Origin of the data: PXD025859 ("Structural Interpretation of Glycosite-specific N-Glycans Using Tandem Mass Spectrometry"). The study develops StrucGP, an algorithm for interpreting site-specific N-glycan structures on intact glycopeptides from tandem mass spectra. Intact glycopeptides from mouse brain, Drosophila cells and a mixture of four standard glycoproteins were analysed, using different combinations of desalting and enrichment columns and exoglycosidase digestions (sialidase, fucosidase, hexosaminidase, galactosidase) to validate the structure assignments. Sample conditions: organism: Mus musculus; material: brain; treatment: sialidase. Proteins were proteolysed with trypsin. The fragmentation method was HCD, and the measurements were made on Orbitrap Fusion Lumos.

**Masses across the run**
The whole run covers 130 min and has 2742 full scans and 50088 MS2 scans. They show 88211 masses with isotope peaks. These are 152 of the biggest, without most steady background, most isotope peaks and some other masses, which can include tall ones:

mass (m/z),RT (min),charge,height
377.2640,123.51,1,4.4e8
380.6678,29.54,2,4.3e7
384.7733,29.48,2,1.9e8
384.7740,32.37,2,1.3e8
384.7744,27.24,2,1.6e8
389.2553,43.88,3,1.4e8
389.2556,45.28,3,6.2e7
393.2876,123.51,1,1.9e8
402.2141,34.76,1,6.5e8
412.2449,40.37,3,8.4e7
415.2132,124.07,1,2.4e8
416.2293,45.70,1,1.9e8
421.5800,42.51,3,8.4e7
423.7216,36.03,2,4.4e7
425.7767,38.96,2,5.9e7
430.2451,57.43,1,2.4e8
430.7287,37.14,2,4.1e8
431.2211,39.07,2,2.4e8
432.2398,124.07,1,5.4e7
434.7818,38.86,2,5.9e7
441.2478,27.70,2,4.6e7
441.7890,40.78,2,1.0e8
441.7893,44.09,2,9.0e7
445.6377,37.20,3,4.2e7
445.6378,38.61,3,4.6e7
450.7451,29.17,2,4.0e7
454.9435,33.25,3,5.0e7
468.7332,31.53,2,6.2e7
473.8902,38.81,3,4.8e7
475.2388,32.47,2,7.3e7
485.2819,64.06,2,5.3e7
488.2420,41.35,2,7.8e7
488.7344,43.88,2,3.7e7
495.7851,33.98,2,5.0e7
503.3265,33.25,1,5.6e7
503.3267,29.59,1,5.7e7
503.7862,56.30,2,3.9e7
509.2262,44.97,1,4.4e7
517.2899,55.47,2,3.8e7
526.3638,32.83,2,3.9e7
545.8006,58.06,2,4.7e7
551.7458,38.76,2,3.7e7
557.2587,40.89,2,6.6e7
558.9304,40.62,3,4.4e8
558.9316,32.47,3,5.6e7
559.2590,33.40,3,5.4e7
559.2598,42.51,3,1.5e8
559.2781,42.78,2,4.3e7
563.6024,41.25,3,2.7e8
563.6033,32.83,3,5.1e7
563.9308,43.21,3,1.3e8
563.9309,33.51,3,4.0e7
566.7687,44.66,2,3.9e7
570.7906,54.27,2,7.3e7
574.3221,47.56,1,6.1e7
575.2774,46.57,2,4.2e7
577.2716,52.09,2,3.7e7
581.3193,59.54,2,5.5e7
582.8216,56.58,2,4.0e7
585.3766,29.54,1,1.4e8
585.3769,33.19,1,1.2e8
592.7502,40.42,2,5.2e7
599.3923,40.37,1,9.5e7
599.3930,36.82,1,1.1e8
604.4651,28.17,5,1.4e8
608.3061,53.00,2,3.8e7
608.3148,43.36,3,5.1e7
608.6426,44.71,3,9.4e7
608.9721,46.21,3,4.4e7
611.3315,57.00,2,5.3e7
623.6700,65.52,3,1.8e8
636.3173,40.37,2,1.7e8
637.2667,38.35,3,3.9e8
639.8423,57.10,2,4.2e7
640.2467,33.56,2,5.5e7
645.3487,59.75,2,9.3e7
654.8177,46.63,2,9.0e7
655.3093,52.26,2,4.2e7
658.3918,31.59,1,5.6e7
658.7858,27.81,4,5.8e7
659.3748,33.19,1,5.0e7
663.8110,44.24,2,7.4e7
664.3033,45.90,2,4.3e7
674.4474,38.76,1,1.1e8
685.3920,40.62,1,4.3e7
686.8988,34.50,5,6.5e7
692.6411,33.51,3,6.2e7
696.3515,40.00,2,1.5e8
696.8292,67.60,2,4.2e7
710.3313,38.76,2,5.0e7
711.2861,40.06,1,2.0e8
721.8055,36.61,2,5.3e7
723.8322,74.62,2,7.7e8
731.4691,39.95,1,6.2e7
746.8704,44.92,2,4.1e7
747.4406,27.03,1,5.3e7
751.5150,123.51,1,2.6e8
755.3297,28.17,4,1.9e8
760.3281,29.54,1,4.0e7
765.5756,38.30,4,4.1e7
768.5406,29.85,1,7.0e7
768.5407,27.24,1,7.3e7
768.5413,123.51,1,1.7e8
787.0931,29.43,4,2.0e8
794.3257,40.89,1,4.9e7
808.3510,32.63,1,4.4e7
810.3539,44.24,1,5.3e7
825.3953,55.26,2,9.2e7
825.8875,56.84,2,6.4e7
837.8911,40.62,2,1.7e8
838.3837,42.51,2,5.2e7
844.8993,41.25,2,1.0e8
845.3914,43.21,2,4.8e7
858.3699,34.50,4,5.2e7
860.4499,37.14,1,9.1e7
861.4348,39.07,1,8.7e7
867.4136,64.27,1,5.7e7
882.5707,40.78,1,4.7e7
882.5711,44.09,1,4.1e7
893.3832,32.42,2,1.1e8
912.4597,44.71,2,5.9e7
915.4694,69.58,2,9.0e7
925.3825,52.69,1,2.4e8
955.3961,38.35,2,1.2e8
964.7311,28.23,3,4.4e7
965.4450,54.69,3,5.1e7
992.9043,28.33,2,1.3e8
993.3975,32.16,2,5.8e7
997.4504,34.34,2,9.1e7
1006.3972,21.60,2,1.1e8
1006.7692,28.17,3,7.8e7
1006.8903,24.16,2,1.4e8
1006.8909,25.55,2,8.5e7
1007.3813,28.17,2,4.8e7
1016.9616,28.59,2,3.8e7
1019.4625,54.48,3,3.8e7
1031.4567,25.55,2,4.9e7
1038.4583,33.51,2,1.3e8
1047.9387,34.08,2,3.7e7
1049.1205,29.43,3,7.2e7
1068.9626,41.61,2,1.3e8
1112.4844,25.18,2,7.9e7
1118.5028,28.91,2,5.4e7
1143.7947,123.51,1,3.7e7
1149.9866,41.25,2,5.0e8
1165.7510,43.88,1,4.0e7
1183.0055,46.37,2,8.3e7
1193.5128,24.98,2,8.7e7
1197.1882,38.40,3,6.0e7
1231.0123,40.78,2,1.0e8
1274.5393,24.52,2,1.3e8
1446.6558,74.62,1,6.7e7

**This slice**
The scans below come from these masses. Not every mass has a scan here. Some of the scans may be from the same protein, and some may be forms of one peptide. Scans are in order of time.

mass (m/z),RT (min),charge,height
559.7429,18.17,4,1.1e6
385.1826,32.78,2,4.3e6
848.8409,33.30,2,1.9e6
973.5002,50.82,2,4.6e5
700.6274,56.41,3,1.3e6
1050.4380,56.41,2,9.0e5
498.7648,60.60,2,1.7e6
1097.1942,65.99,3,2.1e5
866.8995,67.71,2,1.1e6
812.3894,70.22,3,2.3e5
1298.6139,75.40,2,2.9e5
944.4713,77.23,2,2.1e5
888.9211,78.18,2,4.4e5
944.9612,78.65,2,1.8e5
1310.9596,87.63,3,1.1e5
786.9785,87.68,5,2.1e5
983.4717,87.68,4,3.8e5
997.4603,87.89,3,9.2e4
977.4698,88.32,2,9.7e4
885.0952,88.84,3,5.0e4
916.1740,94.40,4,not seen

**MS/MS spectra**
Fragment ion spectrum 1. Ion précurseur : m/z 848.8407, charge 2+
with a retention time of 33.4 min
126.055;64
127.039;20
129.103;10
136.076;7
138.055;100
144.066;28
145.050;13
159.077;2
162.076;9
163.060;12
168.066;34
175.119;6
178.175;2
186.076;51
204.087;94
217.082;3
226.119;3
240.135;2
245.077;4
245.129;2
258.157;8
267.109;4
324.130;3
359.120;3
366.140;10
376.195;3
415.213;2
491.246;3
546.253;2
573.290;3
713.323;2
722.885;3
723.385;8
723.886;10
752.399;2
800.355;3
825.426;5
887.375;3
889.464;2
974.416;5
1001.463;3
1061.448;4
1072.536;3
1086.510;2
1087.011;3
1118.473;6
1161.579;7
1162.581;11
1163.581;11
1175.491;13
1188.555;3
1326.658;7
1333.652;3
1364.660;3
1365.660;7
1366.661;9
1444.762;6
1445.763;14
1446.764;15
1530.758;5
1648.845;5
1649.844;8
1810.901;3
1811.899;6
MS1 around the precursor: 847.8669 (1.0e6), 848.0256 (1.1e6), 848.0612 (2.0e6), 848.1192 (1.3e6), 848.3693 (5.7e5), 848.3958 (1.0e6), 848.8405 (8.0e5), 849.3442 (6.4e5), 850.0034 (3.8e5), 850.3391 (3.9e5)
Labelled peaks: y13 = 1175.49, immonium Y = 136.08, y1 = 175.12, y12 = 1118.47, y10 = 974.42, y11 = 1061.45, b2 = 245.08, y8 = 800.36, a2 = 217.08, b4 = 359.12, y4 = 376.20, y7 = 713.32
ID: N(+0.98)Q(+0.98)GGYGGSSSSSSYGSGR (confidence 0.90)
Source protein: Heterogeneous nuclear ribonucleoprotein A1 (Hnrnpa1, P49312) (or a close relative)

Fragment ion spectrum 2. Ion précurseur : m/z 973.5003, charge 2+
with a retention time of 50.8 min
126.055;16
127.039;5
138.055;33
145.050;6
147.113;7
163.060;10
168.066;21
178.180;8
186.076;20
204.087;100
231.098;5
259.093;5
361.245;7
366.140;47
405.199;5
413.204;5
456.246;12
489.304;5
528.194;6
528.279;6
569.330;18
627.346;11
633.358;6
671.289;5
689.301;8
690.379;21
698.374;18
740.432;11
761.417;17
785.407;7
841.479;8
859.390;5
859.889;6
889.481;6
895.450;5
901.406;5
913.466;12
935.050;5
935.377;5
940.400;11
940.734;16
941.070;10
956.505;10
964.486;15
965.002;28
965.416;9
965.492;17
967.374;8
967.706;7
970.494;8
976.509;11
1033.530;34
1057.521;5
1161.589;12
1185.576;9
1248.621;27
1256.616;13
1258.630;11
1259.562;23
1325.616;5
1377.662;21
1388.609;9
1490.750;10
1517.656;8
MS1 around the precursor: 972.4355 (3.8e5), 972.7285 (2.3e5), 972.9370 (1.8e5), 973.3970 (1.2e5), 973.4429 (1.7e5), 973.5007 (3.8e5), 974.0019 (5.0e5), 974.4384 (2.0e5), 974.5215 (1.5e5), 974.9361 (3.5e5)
Labelled peaks: y11 = 1033.53, y13 = 1248.62, y7 = 690.38, y14 = 1377.66, b7 = 698.37, b6 = 569.33, y8 = 761.42, p-H2O++ = 964.49, b13 = 1256.62, b9 = 913.47, b5 = 456.25, y12 = 1161.59, y10 = 976.51, y15 = 1490.75, b12 = 1185.58, b10 = 970.49, y1 = 147.11, b8 = 785.41, y3 = 361.25, y9 = 889.48, y6 = 633.36, b11 = 1057.52, b9-H2O = 895.45, y4 = 489.30
ID: AAAELLQ(+0.98)SQGSQAGGSQTLK (confidence 0.99)
Source protein: Septin-6 (Septin6, Q9R1T4)

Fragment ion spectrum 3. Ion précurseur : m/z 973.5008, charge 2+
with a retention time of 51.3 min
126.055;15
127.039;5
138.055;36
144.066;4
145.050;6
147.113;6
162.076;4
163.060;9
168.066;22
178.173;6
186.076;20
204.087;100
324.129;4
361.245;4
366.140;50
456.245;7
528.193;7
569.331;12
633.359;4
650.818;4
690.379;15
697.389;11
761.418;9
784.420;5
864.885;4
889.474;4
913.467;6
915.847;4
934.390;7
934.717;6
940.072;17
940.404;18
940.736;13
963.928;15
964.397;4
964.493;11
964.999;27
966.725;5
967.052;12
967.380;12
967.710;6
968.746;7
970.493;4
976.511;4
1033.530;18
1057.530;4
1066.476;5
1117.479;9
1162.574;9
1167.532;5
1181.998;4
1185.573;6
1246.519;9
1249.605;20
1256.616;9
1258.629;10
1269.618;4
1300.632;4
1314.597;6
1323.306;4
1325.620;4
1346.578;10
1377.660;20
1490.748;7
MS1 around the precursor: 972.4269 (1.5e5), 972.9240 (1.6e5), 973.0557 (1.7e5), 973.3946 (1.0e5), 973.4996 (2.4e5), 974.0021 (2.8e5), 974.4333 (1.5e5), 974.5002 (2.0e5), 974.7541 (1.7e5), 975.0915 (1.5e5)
Same precursor as scan 2 and at about the same time. A modification may sit on another residue here, which would move the fragments between the two sites. Recurring here: scan 2's y6, y7, y8, y9, y10, y11, y14 and y15.
Labelled peaks: y13 = 1249.61, y14 = 1377.66, y11 = 1033.53, y7 = 690.38, b6 = 569.33, b7 = 697.39, p-H2O++ = 964.49, y8 = 761.42, b13 = 1256.62, y12 = 1162.57, b5 = 456.25, y15 = 1490.75, b9 = 913.47, b12 = 1185.57, y1 = 147.11, b8 = 784.42, y3 = 361.25, y10 = 976.51, y6 = 633.36, y9 = 889.47, b10 = 970.49
ID: AAAELLQSQ(+0.98)GSQAGGSQTLK (confidence 0.99)
Source protein: Septin-6 (Septin6, Q9R1T4)

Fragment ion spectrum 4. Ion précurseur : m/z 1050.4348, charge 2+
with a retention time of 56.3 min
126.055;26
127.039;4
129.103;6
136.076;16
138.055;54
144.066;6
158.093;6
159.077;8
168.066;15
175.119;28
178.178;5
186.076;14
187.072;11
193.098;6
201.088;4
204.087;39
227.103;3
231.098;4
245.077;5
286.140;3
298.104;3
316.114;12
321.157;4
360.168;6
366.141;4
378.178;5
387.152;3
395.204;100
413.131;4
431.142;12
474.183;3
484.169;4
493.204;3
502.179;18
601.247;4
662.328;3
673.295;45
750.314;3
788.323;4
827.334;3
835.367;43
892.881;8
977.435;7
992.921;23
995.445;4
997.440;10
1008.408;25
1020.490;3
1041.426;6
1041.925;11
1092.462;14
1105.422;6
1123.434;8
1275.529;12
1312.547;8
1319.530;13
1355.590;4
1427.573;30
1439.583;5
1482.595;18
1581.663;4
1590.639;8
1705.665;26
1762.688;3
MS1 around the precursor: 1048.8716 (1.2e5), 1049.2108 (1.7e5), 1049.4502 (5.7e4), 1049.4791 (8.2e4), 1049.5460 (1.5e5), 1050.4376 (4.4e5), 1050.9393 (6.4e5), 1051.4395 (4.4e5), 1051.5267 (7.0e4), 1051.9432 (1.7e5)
Labelled peaks: y3 = 395.20, y5 = 673.30, y14++ = 835.37, b13 = 1427.57, y1 = 175.12, b15 = 1705.67, y8 = 1008.41, y17++ = 992.92, b5 = 502.18, y12-NH3 = 1482.60, immonium Y = 136.08, b10 = 1092.46, y11-NH3 = 1319.53, b4 = 431.14, b3 = 316.11, b2 = 187.07, p-NH3++ = 1041.93, b12 = 1312.55, a2 = 159.08, y9 = 1123.43, b14 = 1590.64, y15++ = 892.88, b9 = 977.44, y1-NH3 = 158.09, y9-H2O = 1105.42, p-H2O++ = 1041.43, y3-NH3 = 378.18, int(ED) = 245.08, y6 = 788.32, b6 = 601.25, y2-NH3 = 321.16, b4-H2O = 413.13, y13-NH3 = 1581.66, int(AE) = 201.09, b5-H2O = 484.17, y12++ = 750.31, a5 = 474.18, b3-H2O = 298.10, y4-NH3 = 493.20, int(DAV) = 286.14, b16 = 1762.69, int(AEDA) = 387.15
ID: DAEDAVYGRDGYDYDGYR (confidence 0.99)
Source protein: Serine/arginine-rich splicing factor 1 (Srsf1, Q6PDM2)

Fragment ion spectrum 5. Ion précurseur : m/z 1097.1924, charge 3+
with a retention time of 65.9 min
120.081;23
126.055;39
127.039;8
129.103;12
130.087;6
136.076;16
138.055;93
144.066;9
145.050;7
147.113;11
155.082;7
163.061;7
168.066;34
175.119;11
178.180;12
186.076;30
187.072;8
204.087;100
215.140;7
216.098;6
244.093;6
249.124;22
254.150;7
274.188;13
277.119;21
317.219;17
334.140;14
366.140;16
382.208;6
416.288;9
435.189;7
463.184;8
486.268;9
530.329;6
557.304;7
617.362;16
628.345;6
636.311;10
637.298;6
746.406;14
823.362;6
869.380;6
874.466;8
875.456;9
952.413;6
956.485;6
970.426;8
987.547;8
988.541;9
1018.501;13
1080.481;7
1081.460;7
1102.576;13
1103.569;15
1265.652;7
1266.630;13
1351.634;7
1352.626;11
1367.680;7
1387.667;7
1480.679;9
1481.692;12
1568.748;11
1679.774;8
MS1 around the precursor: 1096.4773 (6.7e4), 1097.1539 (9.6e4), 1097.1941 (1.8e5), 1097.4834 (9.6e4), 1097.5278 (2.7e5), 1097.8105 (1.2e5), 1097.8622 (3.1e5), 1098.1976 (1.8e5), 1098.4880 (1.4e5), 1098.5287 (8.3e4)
Labelled peaks: immonium F = 120.08, a2 = 249.12, b2 = 277.12, y3 = 317.22, y6 = 617.36, immonium Y = 136.08, y10 = 1103.57, b3 = 334.14, y7 = 746.41, y11 = 1266.63, y1-H2O = 129.10, b14 isotope = 1481.69, b13 isotope = 1352.63, y14 = 1568.75, y1 = 147.11, int(PATHTQ) = 636.31, y9 = 988.54, b14 = 1480.68, y4 = 416.29, y8 = 875.46, b4 = 463.18, b9 = 970.43, y15-NH3 = 1679.77, y12 = 1367.68, b13 = 1351.63, b8++ = 435.19, int(PGV) = 254.15, b10-NH3 = 1081.46, b10-H2O = 1080.48, y1-NH3 = 130.09, b9-H2O = 952.41, b8 = 869.38, y5 = 530.33, int(QPGV) = 382.21
ID: FEGEPATHTQPGVQ(+0.98)LQSNTYDLQ(+0.98)ESNVGLK (confidence 0.60); FEGEPATHTQPGVQ(+0.98)LQSN(+0.98)TYDLQESNVGLK (confidence 0.20)
Source protein: Septin-6 (Septin6, Q9R1T4)

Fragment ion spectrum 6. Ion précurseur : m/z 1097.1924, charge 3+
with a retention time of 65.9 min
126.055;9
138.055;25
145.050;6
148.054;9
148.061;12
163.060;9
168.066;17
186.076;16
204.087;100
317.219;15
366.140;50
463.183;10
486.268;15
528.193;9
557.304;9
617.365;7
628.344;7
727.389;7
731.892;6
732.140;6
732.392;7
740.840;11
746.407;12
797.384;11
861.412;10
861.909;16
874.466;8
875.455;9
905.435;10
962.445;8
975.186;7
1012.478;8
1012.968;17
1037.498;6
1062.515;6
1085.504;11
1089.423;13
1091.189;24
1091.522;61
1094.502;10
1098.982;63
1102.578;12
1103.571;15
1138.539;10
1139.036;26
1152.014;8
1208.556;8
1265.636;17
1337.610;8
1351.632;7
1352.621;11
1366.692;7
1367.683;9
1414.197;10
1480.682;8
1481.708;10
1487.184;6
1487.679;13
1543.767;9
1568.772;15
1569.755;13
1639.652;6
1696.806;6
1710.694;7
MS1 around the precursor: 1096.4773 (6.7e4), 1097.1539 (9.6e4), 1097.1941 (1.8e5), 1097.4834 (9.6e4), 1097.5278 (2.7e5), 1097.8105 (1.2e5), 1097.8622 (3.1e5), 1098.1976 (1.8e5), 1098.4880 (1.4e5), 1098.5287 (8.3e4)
Labelled peaks: p-NH3+++ = 1091.52, p-H2O+++ = 1091.19, y11 = 1265.64, b19++ = 1012.97, b16++ isotope = 861.91, y10 isotope = 1103.57, y3 = 317.22, b27++ isotope = 1487.68, y10 = 1102.58, y7 = 746.41, b14++ = 740.84, b20-H2O++ = 1085.50, b15++ = 797.38, y13 = 1481.71, b16++ = 861.41, b4 = 463.18, b20++ = 1094.50, y26++ = 1414.20, b22++ = 1208.56, b14 = 1480.68, y8 = 874.47, b18++ = 962.45, b21++ = 1152.01, y6 = 617.37, y12 = 1366.69, b13 = 1351.63, y15 = 1696.81, b27++ = 1487.18
ID: FEGEPATHTQPGVQ(+0.98)LQSN(+0.98)TYDLQESNVGLK (confidence 0.40); FEGEPATHTQ(+0.98)PGVQLQSN(+0.98)TYDLQESNVGLK (confidence 0.40)
Source protein: Septin-6 (Septin6, Q9R1T4), if the peptide is right

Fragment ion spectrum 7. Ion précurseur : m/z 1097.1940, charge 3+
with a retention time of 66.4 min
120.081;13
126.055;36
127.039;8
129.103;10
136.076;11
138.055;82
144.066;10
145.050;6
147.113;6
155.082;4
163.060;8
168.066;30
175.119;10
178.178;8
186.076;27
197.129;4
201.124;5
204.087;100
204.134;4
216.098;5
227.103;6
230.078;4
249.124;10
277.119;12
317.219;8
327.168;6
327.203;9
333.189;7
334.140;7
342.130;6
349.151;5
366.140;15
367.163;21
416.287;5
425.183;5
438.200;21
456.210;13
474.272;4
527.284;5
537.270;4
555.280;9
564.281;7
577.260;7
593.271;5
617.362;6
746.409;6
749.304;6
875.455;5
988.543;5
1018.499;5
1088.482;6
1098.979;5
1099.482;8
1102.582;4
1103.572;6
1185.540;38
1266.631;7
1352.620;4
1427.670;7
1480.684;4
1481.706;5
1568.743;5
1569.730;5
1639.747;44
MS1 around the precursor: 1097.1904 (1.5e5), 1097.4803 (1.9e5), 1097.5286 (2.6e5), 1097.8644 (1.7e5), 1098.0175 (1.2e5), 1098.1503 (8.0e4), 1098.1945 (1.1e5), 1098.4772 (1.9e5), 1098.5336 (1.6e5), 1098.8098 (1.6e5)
Labelled peaks: immonium F = 120.08, b2 = 277.12, immonium Y = 136.08, y1-H2O = 129.10, a2 = 249.12, b10 = 1099.48, y3 = 317.22, y11 = 1266.63, b3 = 334.14, y7 = 746.41, y1 = 147.11, y6 = 617.36, y10 = 1103.57, y8 = 875.46, y9 = 988.54, y4 = 416.29, y13 = 1481.71, y14 = 1568.74, b13 = 1352.62, b14 = 1480.68
ID: FEGEPATHTQ(+0.98)PGVQLQSNTYDLQ(+0.98)ESNVGLK (confidence 0.85)
Source protein: Septin-6 (Septin6, Q9R1T4)

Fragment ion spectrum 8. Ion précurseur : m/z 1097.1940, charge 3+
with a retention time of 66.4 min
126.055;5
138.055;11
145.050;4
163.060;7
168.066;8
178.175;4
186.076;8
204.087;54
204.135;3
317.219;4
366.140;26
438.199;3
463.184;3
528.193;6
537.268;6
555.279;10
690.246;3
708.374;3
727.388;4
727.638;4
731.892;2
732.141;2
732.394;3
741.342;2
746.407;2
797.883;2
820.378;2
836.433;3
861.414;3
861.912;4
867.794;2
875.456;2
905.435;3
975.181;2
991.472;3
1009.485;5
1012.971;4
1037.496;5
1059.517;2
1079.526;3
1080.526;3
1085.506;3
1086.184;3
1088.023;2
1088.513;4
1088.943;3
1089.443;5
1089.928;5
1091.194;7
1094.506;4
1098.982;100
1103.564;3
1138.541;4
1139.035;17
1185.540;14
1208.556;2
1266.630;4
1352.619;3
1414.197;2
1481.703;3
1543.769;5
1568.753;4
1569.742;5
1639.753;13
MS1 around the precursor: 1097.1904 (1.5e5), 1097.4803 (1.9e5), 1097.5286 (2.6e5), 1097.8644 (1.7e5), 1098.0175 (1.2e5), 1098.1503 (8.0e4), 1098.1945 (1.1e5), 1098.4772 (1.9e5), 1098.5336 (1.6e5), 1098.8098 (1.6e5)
Same precursor as scan 7 and at about the same time. Shared peaks include that scan's b13, y3, y7, y8, y10, y11, y13 and y14.
Labelled peaks: p-H2O+++ = 1091.19, y11 = 1266.63, b16++ isotope = 861.91, y3 = 317.22, y14 = 1568.75, b16++ = 861.41, y10 = 1103.56, y13 = 1481.70, b13 = 1352.62, b20-NH3++ = 1085.51, b4 = 463.18, y7 = 746.41, y8 = 875.46, y26++ = 1414.20
ID: FEGEPATHTQ(+0.98)PGVQLQSNTYDLQ(+0.98)ESNVGLK (confidence 0.75); FEGEPATHTQPGVQ(+0.98)LQSNTYDLQ(+0.98)ESNVGLK (confidence 0.05)
Source protein: Septin-6 (Septin6, Q9R1T4)

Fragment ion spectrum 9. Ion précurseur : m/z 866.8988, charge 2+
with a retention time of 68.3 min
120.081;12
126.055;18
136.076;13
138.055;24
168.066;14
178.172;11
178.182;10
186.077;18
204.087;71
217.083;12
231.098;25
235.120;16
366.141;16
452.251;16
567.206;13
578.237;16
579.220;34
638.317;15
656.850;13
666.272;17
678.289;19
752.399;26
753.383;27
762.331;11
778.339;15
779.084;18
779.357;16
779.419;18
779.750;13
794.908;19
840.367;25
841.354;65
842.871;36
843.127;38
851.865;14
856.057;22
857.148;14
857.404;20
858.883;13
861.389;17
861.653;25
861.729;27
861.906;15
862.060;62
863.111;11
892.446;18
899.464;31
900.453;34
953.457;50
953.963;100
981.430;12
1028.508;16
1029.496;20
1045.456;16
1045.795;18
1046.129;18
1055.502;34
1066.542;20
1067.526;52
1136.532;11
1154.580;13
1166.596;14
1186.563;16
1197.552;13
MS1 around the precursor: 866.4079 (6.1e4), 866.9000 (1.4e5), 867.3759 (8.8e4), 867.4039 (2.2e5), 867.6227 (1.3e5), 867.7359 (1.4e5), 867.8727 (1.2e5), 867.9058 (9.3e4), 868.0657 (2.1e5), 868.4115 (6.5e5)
Labelled peaks: y7 = 841.35, y9 = 1067.53, y5 = 579.22, b9 = 1055.50, y6 = 678.29, b8 = 892.45, b6 = 666.27, b7 = 779.36, y10 = 1166.60, immonium Y = 136.08, b5 = 567.21, b10 = 1154.58, b7-NH3 = 762.33
ID: YSNSDVIIYVGC(+57.02)GER(+0.98) (confidence 0.40)
Source protein: V-type proton ATPase catalytic subunit A (Atp6v1a, P50516), if the peptide is right

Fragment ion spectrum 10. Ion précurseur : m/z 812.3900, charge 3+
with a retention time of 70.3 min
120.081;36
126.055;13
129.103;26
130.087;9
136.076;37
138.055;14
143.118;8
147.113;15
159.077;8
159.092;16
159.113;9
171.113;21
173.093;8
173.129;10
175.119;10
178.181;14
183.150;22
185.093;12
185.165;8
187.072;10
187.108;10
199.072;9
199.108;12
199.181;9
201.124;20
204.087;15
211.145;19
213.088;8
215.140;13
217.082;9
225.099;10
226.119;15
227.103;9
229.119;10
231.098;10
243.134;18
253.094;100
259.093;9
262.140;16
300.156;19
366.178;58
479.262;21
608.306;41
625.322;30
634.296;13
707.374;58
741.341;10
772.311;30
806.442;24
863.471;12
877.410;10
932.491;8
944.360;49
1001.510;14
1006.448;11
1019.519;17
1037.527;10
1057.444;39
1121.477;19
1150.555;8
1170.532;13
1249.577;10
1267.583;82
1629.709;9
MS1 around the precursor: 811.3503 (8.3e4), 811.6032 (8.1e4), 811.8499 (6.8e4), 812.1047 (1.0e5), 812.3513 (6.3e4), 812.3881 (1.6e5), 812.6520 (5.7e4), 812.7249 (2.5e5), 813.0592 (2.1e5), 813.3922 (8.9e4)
Labelled peaks: b2 = 253.09, y11 = 1267.58, b3 = 366.18, b6 = 707.37, y8 = 944.36, b5 = 608.31, y9 = 1057.44, y6 = 772.31, y1-H2O = 129.10, b7 = 806.44, int(PL-CO) = 183.15, int(IG) = 171.11, b4 = 479.26, int(Q(+0.98)V-CO) = 201.12, int(PL) = 211.15, int(IQ(+0.98)) = 243.13, b10-H2O = 1019.52, y2 = 262.14, y1 = 147.11, int(IQ(+0.98)-CO) = 215.14, y11++ = 634.30, y10 = 1170.53, b8 = 863.47, y11-H2O = 1249.58, a2 = 225.10, int(Q(+0.98)V) = 229.12, b10 = 1037.53, y1-NH3 = 130.09, y15 = 1629.71, b11-H2O = 1150.56, b9-H2O = 932.49, int(IG-CO) = 143.12
ID: DHIIQ(+0.98)VVGSSMPLIGDHQ(+0.98)DEDK (confidence 0.99)
Source protein: Synapsin-1 (SYN1, P17599, Bos taurus)

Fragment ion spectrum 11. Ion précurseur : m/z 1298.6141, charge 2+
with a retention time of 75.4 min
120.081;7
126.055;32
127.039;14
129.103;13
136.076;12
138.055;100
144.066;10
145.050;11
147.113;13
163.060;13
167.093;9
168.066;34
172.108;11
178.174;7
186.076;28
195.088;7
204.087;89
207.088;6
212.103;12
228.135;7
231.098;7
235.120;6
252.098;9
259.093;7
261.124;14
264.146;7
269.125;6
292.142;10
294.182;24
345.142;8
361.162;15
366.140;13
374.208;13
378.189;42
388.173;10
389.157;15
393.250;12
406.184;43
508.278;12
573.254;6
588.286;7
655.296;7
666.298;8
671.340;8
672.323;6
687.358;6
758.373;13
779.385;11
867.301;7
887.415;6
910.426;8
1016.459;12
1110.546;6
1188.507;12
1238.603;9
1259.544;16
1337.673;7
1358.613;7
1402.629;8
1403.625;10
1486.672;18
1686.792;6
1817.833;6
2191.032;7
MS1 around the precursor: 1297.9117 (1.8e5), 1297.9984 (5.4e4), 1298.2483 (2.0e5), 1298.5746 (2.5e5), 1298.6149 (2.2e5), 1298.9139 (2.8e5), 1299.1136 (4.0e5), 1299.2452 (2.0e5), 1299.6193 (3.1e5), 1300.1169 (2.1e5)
Labelled peaks: no ion series assigned
ID: unknown

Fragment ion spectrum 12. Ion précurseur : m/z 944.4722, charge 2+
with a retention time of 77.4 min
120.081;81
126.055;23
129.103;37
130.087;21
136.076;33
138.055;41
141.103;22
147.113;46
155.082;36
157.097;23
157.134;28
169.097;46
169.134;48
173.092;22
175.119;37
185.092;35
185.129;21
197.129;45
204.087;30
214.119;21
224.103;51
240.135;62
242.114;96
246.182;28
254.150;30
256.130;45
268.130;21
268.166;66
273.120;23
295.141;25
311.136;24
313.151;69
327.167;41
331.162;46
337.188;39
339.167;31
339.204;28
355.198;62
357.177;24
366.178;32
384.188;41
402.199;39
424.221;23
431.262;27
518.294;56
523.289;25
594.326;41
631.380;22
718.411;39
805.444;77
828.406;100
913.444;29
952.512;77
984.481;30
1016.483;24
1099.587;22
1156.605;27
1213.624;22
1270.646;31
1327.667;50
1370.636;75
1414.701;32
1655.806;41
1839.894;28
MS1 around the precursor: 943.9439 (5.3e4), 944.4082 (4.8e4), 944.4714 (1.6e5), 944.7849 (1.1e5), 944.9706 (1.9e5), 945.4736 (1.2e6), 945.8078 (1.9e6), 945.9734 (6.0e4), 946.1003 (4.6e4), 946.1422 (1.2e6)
Labelled peaks: immonium F = 120.08, y12 = 1370.64, b5 = 518.29, y1 = 175.12, immonium Y = 136.08, y8 = 984.48, b3-H2O = 254.15, y7 = 913.44, a2 = 157.13, b2 = 185.13
ID: AISFVGSNQAGEYIFER (confidence 0.90)
Source protein: Methylmalonate-semialdehyde/malonate-semialdehyde dehydrogenase [acylating], mitochondrial (Aldh6a1, Q9EQ20)

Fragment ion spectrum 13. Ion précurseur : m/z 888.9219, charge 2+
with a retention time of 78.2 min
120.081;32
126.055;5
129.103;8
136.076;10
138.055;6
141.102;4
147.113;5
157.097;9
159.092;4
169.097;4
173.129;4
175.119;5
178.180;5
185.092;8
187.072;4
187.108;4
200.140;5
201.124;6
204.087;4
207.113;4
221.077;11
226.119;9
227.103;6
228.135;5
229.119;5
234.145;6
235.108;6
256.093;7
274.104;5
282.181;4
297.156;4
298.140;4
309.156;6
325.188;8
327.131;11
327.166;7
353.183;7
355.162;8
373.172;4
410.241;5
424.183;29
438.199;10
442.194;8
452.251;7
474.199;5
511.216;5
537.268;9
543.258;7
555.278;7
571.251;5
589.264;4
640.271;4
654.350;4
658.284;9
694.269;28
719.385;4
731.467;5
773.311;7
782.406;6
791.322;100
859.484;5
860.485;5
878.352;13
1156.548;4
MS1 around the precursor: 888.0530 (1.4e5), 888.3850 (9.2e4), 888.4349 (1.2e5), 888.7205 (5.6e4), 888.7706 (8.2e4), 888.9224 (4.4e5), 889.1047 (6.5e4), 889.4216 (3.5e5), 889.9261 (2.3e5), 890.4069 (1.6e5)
Labelled peaks: y8 = 791.32, immonium F = 120.08, int(PPGGD) = 424.18, y7 = 694.27, y9 = 878.35, int(PGGD) = 327.13, y2 = 221.08, int(VG) = 157.10, int(VG-CO) = 129.10, b5-H2O = 442.19, int(SP) = 185.09, b4-H2O = 355.16, y8-H2O = 773.31, b6-H2O = 555.28, b3-H2O = 256.09, int(PPGG) = 309.16, int(SI) = 201.12, b9-H2O = 782.41, int(FS) = 235.11, int(PPGGDF) = 571.25, int(PGGDF) = 474.20, int(VGA) = 228.14, b3 = 274.10, int(FS-CO) = 207.11, int(SI-CO) = 173.13, int(SV-H2O) = 169.10, b2 = 187.07, int(SV) = 187.11, b4 = 373.17, b7-H2O = 654.35
ID: EGSVSIVGAVSPPGGDFSD (confidence 0.90)
Source protein: V-type proton ATPase catalytic subunit A (Atp6v1a, P50516)

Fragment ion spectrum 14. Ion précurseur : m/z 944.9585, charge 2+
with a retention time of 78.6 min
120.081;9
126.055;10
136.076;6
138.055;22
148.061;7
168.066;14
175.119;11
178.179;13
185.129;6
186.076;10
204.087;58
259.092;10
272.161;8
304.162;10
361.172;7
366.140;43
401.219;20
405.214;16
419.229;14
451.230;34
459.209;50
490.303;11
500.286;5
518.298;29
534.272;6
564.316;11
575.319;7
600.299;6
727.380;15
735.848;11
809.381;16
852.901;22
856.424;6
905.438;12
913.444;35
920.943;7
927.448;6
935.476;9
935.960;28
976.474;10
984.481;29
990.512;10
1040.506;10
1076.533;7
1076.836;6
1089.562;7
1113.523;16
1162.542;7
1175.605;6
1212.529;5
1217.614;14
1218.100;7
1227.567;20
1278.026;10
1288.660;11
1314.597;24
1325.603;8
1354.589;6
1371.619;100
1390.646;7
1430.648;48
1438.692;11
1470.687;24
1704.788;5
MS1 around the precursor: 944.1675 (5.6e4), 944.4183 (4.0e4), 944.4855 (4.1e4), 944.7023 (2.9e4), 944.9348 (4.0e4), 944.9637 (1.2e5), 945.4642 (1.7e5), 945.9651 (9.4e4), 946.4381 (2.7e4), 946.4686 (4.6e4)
Compared with scan 12, this peptide measures about 0.97 Da heavier. Shared peaks include scan 12's b2, b5, y1, y7 and y8. Shifted by that mass: that scan's y12 to 1371.62.
Labelled peaks: y12 = 1371.62, y7 = 913.44, y3 = 451.23, b5 = 518.30, y8 = 984.48, p-H2O++ = 935.96, y11 = 1314.60, y13 = 1470.69, y15++ = 852.90, b4-H2O = 401.22, y10 = 1227.57, y14++ = 809.38, y9 = 1113.52, y5 = 727.38, b4 = 419.23, b9 = 905.44, y1 = 175.12, b14 = 1438.69, y13++ = 735.85, a5 = 490.30, y4 = 564.32, y2 = 304.16, b10 = 976.47, immonium F = 120.08, b3 = 272.16, b13 = 1325.60, b12 = 1162.54, b6 = 575.32, immonium Y = 136.08, y6 = 856.42, y12-NH3 = 1354.59, b2 = 185.13, y15 = 1704.79, b5-H2O = 500.29
ID: AISFVGSNQ(+0.98)AGEYIFER (confidence 0.98)
Source protein: Methylmalonate-semialdehyde/malonate-semialdehyde dehydrogenase [acylating], mitochondrial (Aldh6a1, Q9EQ20)

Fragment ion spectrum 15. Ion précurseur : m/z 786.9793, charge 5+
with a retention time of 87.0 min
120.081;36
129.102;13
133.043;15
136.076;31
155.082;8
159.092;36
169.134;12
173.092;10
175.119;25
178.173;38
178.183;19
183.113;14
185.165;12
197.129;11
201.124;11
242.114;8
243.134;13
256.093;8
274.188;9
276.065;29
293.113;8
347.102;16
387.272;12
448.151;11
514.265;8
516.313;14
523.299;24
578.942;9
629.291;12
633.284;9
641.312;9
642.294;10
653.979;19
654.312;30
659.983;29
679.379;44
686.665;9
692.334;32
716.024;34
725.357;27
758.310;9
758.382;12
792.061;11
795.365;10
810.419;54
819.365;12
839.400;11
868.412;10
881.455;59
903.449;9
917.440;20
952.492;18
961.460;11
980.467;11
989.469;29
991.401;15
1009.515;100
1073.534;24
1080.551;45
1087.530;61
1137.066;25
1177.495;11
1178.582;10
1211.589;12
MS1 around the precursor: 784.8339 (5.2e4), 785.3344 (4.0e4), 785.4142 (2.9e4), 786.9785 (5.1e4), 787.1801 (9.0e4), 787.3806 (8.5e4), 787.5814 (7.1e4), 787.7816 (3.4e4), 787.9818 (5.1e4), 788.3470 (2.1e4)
Labelled peaks: y9 = 1009.52, b20++ = 1087.53, y7 = 881.46, y6 = 810.42, y10 = 1080.55, y5 = 679.38, immonium F = 120.08, b19+++ = 692.33, immonium Y = 136.08, b18++ = 989.47, b18+++ = 659.98, int(C(+57.02)D) = 276.07, b20+++ = 725.36, y1 = 175.12, b21++ = 1137.07, b16++ = 917.44, y8 = 952.49, int(AC(+57.02)D) = 347.10, immonium C(cam) = 133.04, y4 = 516.31, int(VT-H2O) = 183.11, int(EL) = 243.13, y11 = 1211.59, b5 = 629.29, y3 = 387.27, int(PV-CO) = 169.13, b21+++ = 758.38, b18-H2O++ = 980.47, int(TAC(+57.02)D) = 448.15, int(PV) = 197.13, b14++ = 839.40, b22+++ = 792.06, int(VT) = 201.12, int(TA) = 173.09, b22-H2O++ = 1178.58, b7-H2O = 868.41, b15+++ = 578.94, y2 = 274.19, int(SGP) = 242.11, int(YE) = 293.11, int(GP) = 155.08, b4 = 514.27
ID: IRDEDKESTFGYVHGVSGPVVTAC(+57.02)DMAGAAMYELVR (confidence 0.99)
Source protein: V-type proton ATPase catalytic subunit A (Atp6v1a, P50516)

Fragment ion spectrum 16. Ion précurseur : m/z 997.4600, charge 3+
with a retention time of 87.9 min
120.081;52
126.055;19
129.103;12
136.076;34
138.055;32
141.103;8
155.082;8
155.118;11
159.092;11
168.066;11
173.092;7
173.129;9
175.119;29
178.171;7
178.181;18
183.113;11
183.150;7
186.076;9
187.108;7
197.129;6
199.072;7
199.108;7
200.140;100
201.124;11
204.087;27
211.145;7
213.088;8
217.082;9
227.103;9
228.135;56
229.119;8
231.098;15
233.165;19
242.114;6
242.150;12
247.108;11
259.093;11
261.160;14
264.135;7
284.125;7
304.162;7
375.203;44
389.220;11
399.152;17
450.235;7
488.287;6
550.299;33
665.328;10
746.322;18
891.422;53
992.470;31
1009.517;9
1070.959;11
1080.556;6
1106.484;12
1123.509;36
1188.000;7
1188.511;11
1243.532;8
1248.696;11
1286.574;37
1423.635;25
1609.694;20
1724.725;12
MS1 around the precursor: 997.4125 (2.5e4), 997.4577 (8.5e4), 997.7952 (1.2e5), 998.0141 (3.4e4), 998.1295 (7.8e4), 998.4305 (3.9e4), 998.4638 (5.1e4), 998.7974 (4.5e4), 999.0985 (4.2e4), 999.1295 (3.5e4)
Labelled peaks: a2 = 200.14, b2 = 228.14, y7 = 891.42, immonium F = 120.08, b3 = 375.20, y10 = 1286.57, y9 = 1123.51, immonium Y = 136.08, y4 = 550.30, y8 = 992.47, y1 = 175.12, y11 = 1423.64, y13 = 1609.69, int(IF-CO) = 233.17, int(TE) = 231.10, int(IF) = 261.16, y14 = 1724.73, int(LQ) = 242.15, y19++ = 1106.48, y18++ = 1070.96, int(FLQ) = 389.22, int(EV-CO) = 201.12, y5 = 665.33, int(PE) = 227.10, y21-NH3++ = 1243.53, int(EV) = 229.12, int(TE-H2O) = 213.09, int(TP) = 199.11, y2 = 304.16, b4 = 488.29
ID: NIFLQYASTEVDGEHYMTPEDFVQ(+0.98)R (confidence 0.99)
Source protein: Electrogenic aspartate/glutamate antiporter SLC25A12, mitochondrial (Slc25a12, Q8BH59)

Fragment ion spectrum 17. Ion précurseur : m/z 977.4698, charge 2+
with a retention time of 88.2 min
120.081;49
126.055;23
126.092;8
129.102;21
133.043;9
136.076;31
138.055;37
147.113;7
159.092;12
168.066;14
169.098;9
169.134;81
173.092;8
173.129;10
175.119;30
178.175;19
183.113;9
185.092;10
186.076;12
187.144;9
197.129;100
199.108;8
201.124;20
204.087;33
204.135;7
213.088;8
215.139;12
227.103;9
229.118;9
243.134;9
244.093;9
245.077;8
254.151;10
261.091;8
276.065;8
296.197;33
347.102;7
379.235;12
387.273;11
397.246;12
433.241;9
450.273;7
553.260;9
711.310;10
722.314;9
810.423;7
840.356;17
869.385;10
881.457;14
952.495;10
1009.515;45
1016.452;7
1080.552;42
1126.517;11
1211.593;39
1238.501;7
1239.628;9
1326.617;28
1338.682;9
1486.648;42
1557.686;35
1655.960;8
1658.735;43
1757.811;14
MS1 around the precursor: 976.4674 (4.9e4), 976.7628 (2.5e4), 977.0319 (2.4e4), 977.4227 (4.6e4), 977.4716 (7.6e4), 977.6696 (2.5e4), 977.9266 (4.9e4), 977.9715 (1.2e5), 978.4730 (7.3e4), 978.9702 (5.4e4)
Compared with scan 15, the neutral mass is about 1976.94 Da lighter. Shared peaks include scan 15's y1, y3, y6, y7, y8, y9, y10 and y11.
Labelled peaks: b2 = 197.13, a2 = 169.13, y9 = 1009.52, y15 = 1658.74, y10 = 1080.55, y13 = 1486.65, y11 = 1211.59, y14 = 1557.69, b3 = 296.20, immonium Y = 136.08, y1 = 175.12, y12 = 1326.62, int(VT) = 201.12, y7 = 881.46, y16 = 1757.81, int(EL-CO) = 215.14, b4-H2O = 379.24, b4 = 397.25, y3 = 387.27, int(VT-CO) = 173.13, y8 = 952.50, int(EL) = 243.13, int(VT-H2O) = 183.11, immonium C(cam) = 133.04, int(C(+57.02)D) = 276.07, int(TA) = 173.09, b5-H2O = 450.27, y6 = 810.42, int(AC(+57.02)D) = 347.10
ID: PVVTAC(+57.02)DMAGAAMYELVR (confidence 0.99)
Source protein: V-type proton ATPase catalytic subunit A (Atp6v1a, P50516)

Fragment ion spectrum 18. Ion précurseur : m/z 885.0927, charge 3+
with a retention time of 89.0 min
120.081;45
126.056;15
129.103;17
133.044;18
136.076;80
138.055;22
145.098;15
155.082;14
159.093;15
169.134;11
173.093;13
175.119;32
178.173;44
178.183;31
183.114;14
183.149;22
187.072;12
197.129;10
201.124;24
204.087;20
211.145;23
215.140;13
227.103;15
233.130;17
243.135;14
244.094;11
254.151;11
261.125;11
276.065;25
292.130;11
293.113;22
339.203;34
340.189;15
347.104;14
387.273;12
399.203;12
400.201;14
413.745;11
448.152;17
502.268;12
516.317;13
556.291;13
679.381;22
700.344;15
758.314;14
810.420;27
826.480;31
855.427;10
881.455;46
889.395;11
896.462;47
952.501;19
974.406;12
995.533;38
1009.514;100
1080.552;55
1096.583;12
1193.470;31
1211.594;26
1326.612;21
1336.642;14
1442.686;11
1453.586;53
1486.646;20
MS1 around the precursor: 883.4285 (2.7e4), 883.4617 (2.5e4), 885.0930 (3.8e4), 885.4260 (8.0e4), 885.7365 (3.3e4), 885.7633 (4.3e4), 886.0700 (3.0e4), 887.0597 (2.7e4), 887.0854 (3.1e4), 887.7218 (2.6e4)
Relative to scan 17, the neutral mass is about 699.33 Da heavier. Recurring here: scan 17's y6, y7, y8, y9, y10, y11, y12 and y13. Moved by the same mass: scan 17's b2 to 896.46 (b9 here), b3 to 995.53 (b10 here), b4 to 1096.58 (b11 here).
Labelled peaks: y9 = 1009.51, immonium Y = 136.08, y10 = 1080.55, b9 = 896.46, y7 = 881.46, b10 = 995.53, y1 = 175.12, y6 = 810.42, y11 = 1211.59, int(C(+57.02)D) = 276.07, int(VT) = 201.12, y5 = 679.38, int(YE) = 293.11, y12 = 1326.61, y13 = 1486.65, y8 = 952.50, immonium C(cam) = 133.04, int(TAC(+57.02)D) = 448.15, y5++ = 340.19, int(TA-CO) = 145.10, b7 = 700.34, int(GP) = 155.08, int(EL) = 243.14, b3 = 400.20, int(VT-H2O) = 183.11, int(AC(+57.02)D) = 347.10, b5 = 556.29, y4 = 516.32, int(EL-CO) = 215.14, int(TA) = 173.09, y3 = 387.27, b11 = 1096.58, b8++ = 399.20, int(GPV) = 254.15, int(PV-CO) = 169.13, b14 = 1442.69, int(PV) = 197.13
ID: YVHGVSGPVVTAC(+57.02)DMAGAAMYELVR (confidence 0.99)
Source protein: V-type proton ATPase catalytic subunit A (Atp6v1a, P50516)

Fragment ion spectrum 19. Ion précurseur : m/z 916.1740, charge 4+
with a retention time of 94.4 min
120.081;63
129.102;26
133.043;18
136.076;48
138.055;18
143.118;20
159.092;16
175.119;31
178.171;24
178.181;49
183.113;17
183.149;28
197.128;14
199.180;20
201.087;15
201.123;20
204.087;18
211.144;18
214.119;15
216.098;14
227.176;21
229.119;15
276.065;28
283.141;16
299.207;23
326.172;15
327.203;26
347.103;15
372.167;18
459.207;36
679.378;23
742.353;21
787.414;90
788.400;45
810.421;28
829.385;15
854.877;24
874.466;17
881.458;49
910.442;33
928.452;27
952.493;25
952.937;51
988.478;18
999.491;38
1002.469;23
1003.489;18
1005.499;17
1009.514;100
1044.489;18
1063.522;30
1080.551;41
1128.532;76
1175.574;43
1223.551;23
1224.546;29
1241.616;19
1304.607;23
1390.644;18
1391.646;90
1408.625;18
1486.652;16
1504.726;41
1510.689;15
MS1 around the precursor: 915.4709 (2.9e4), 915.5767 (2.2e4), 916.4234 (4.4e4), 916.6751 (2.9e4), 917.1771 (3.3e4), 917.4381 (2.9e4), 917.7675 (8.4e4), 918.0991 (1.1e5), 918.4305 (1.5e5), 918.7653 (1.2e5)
Compared with scan 15, this peptide measures about 269.19 Da lighter. The peaks in common include scan 15's y1, y5, y6, y7, y8, y9 and y10. Shifted by that mass, divided by the ion's charge: that scan's b18++ to 854.88 (b16++ here), b20++ to 952.94 (b18++ here), b21++ to 1002.47 (b19++ here).
Labelled peaks: y9 = 1009.51, immonium F = 120.08, b18++ = 952.94, y7 = 881.46, immonium Y = 136.08, y10 = 1080.55, y1 = 175.12, y10-NH3 = 1063.52, y6 = 810.42, y8 = 952.49, b16++ = 854.88, b19++ = 1002.47, y5 = 679.38, b20-NH3++ = 1044.49, immonium C(cam) = 133.04, y13 = 1486.65, int(AC(+57.02)D) = 347.10
ID: DEDKESTFGYVHGVSGPVVTAC(+57.02)DMAGAAMYELVR (confidence 0.90)
Source protein: V-type proton ATPase catalytic subunit A (Atp6v1a, P50516)

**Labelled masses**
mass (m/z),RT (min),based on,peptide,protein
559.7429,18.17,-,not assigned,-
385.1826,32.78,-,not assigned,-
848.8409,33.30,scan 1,N(+0.98)Q(+0.98)GGYGGSSSSSSYGSGR,Hnrnpa1 (or a close relative)
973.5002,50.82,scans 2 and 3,AAAELLQ(+0.98)SQGSQAGGSQTLK,Septin6
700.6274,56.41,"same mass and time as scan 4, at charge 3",DAEDAVYGRDGYDYDGYR,Srsf1
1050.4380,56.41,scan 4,DAEDAVYGRDGYDYDGYR,Srsf1
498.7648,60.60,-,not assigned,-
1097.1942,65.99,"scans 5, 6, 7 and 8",FEGEPATHTQ(+0.98)PGVQLQSNTYDLQ(+0.98)ESNVGLK,Septin6
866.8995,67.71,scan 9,YSNSDVIIYVGC(+57.02)GER(+0.98) (only a guess),"Atp6v1a, if the peptide is right"
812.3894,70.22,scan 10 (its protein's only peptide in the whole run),DHIIQ(+0.98)VVGSSMPLIGDHQ(+0.98)DEDK,SYN1 (rests on one peptide)
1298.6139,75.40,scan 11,not assigned,-
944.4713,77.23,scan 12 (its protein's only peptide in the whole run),AISFVGSNQAGEYIFER,Aldh6a1 (rests on one peptide)
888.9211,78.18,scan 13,EGSVSIVGAVSPPGGDFSD,Atp6v1a
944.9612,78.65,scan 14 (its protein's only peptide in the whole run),AISFVGSNQ(+0.98)AGEYIFER,Aldh6a1 (rests on one peptide)
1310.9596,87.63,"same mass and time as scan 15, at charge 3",IRDEDKESTFGYVHGVSGPVVTAC(+57.02)DMAGAAMYELVR,Atp6v1a
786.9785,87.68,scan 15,IRDEDKESTFGYVHGVSGPVVTAC(+57.02)DMAGAAMYELVR,Atp6v1a
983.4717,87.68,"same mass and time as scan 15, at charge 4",IRDEDKESTFGYVHGVSGPVVTAC(+57.02)DMAGAAMYELVR,Atp6v1a
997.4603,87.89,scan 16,NIFLQYASTEVDGEHYMTPEDFVQ(+0.98)R,Slc25a12
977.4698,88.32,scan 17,PVVTAC(+57.02)DMAGAAMYELVR,Atp6v1a
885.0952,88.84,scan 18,YVHGVSGPVVTAC(+57.02)DMAGAAMYELVR,Atp6v1a
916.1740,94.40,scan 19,DEDKESTFGYVHGVSGPVVTAC(+57.02)DMAGAAMYELVR,Atp6v1a

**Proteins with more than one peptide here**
- Scans 2, 3, 5, 7 and 8: 2 peptides of Septin-6 (Septin6, Q9R1T4). These scans cover residues 67-96 and 401-420 of its 434 residues. Scan 6 may belong here too.
- Scans 13, 15, 17, 18 and 19: 5 peptides of V-type proton ATPase catalytic subunit A (Atp6v1a, P50516). These scans cover residues 9-44 and 401-419 of its 617 residues. Scan 9 may belong here too.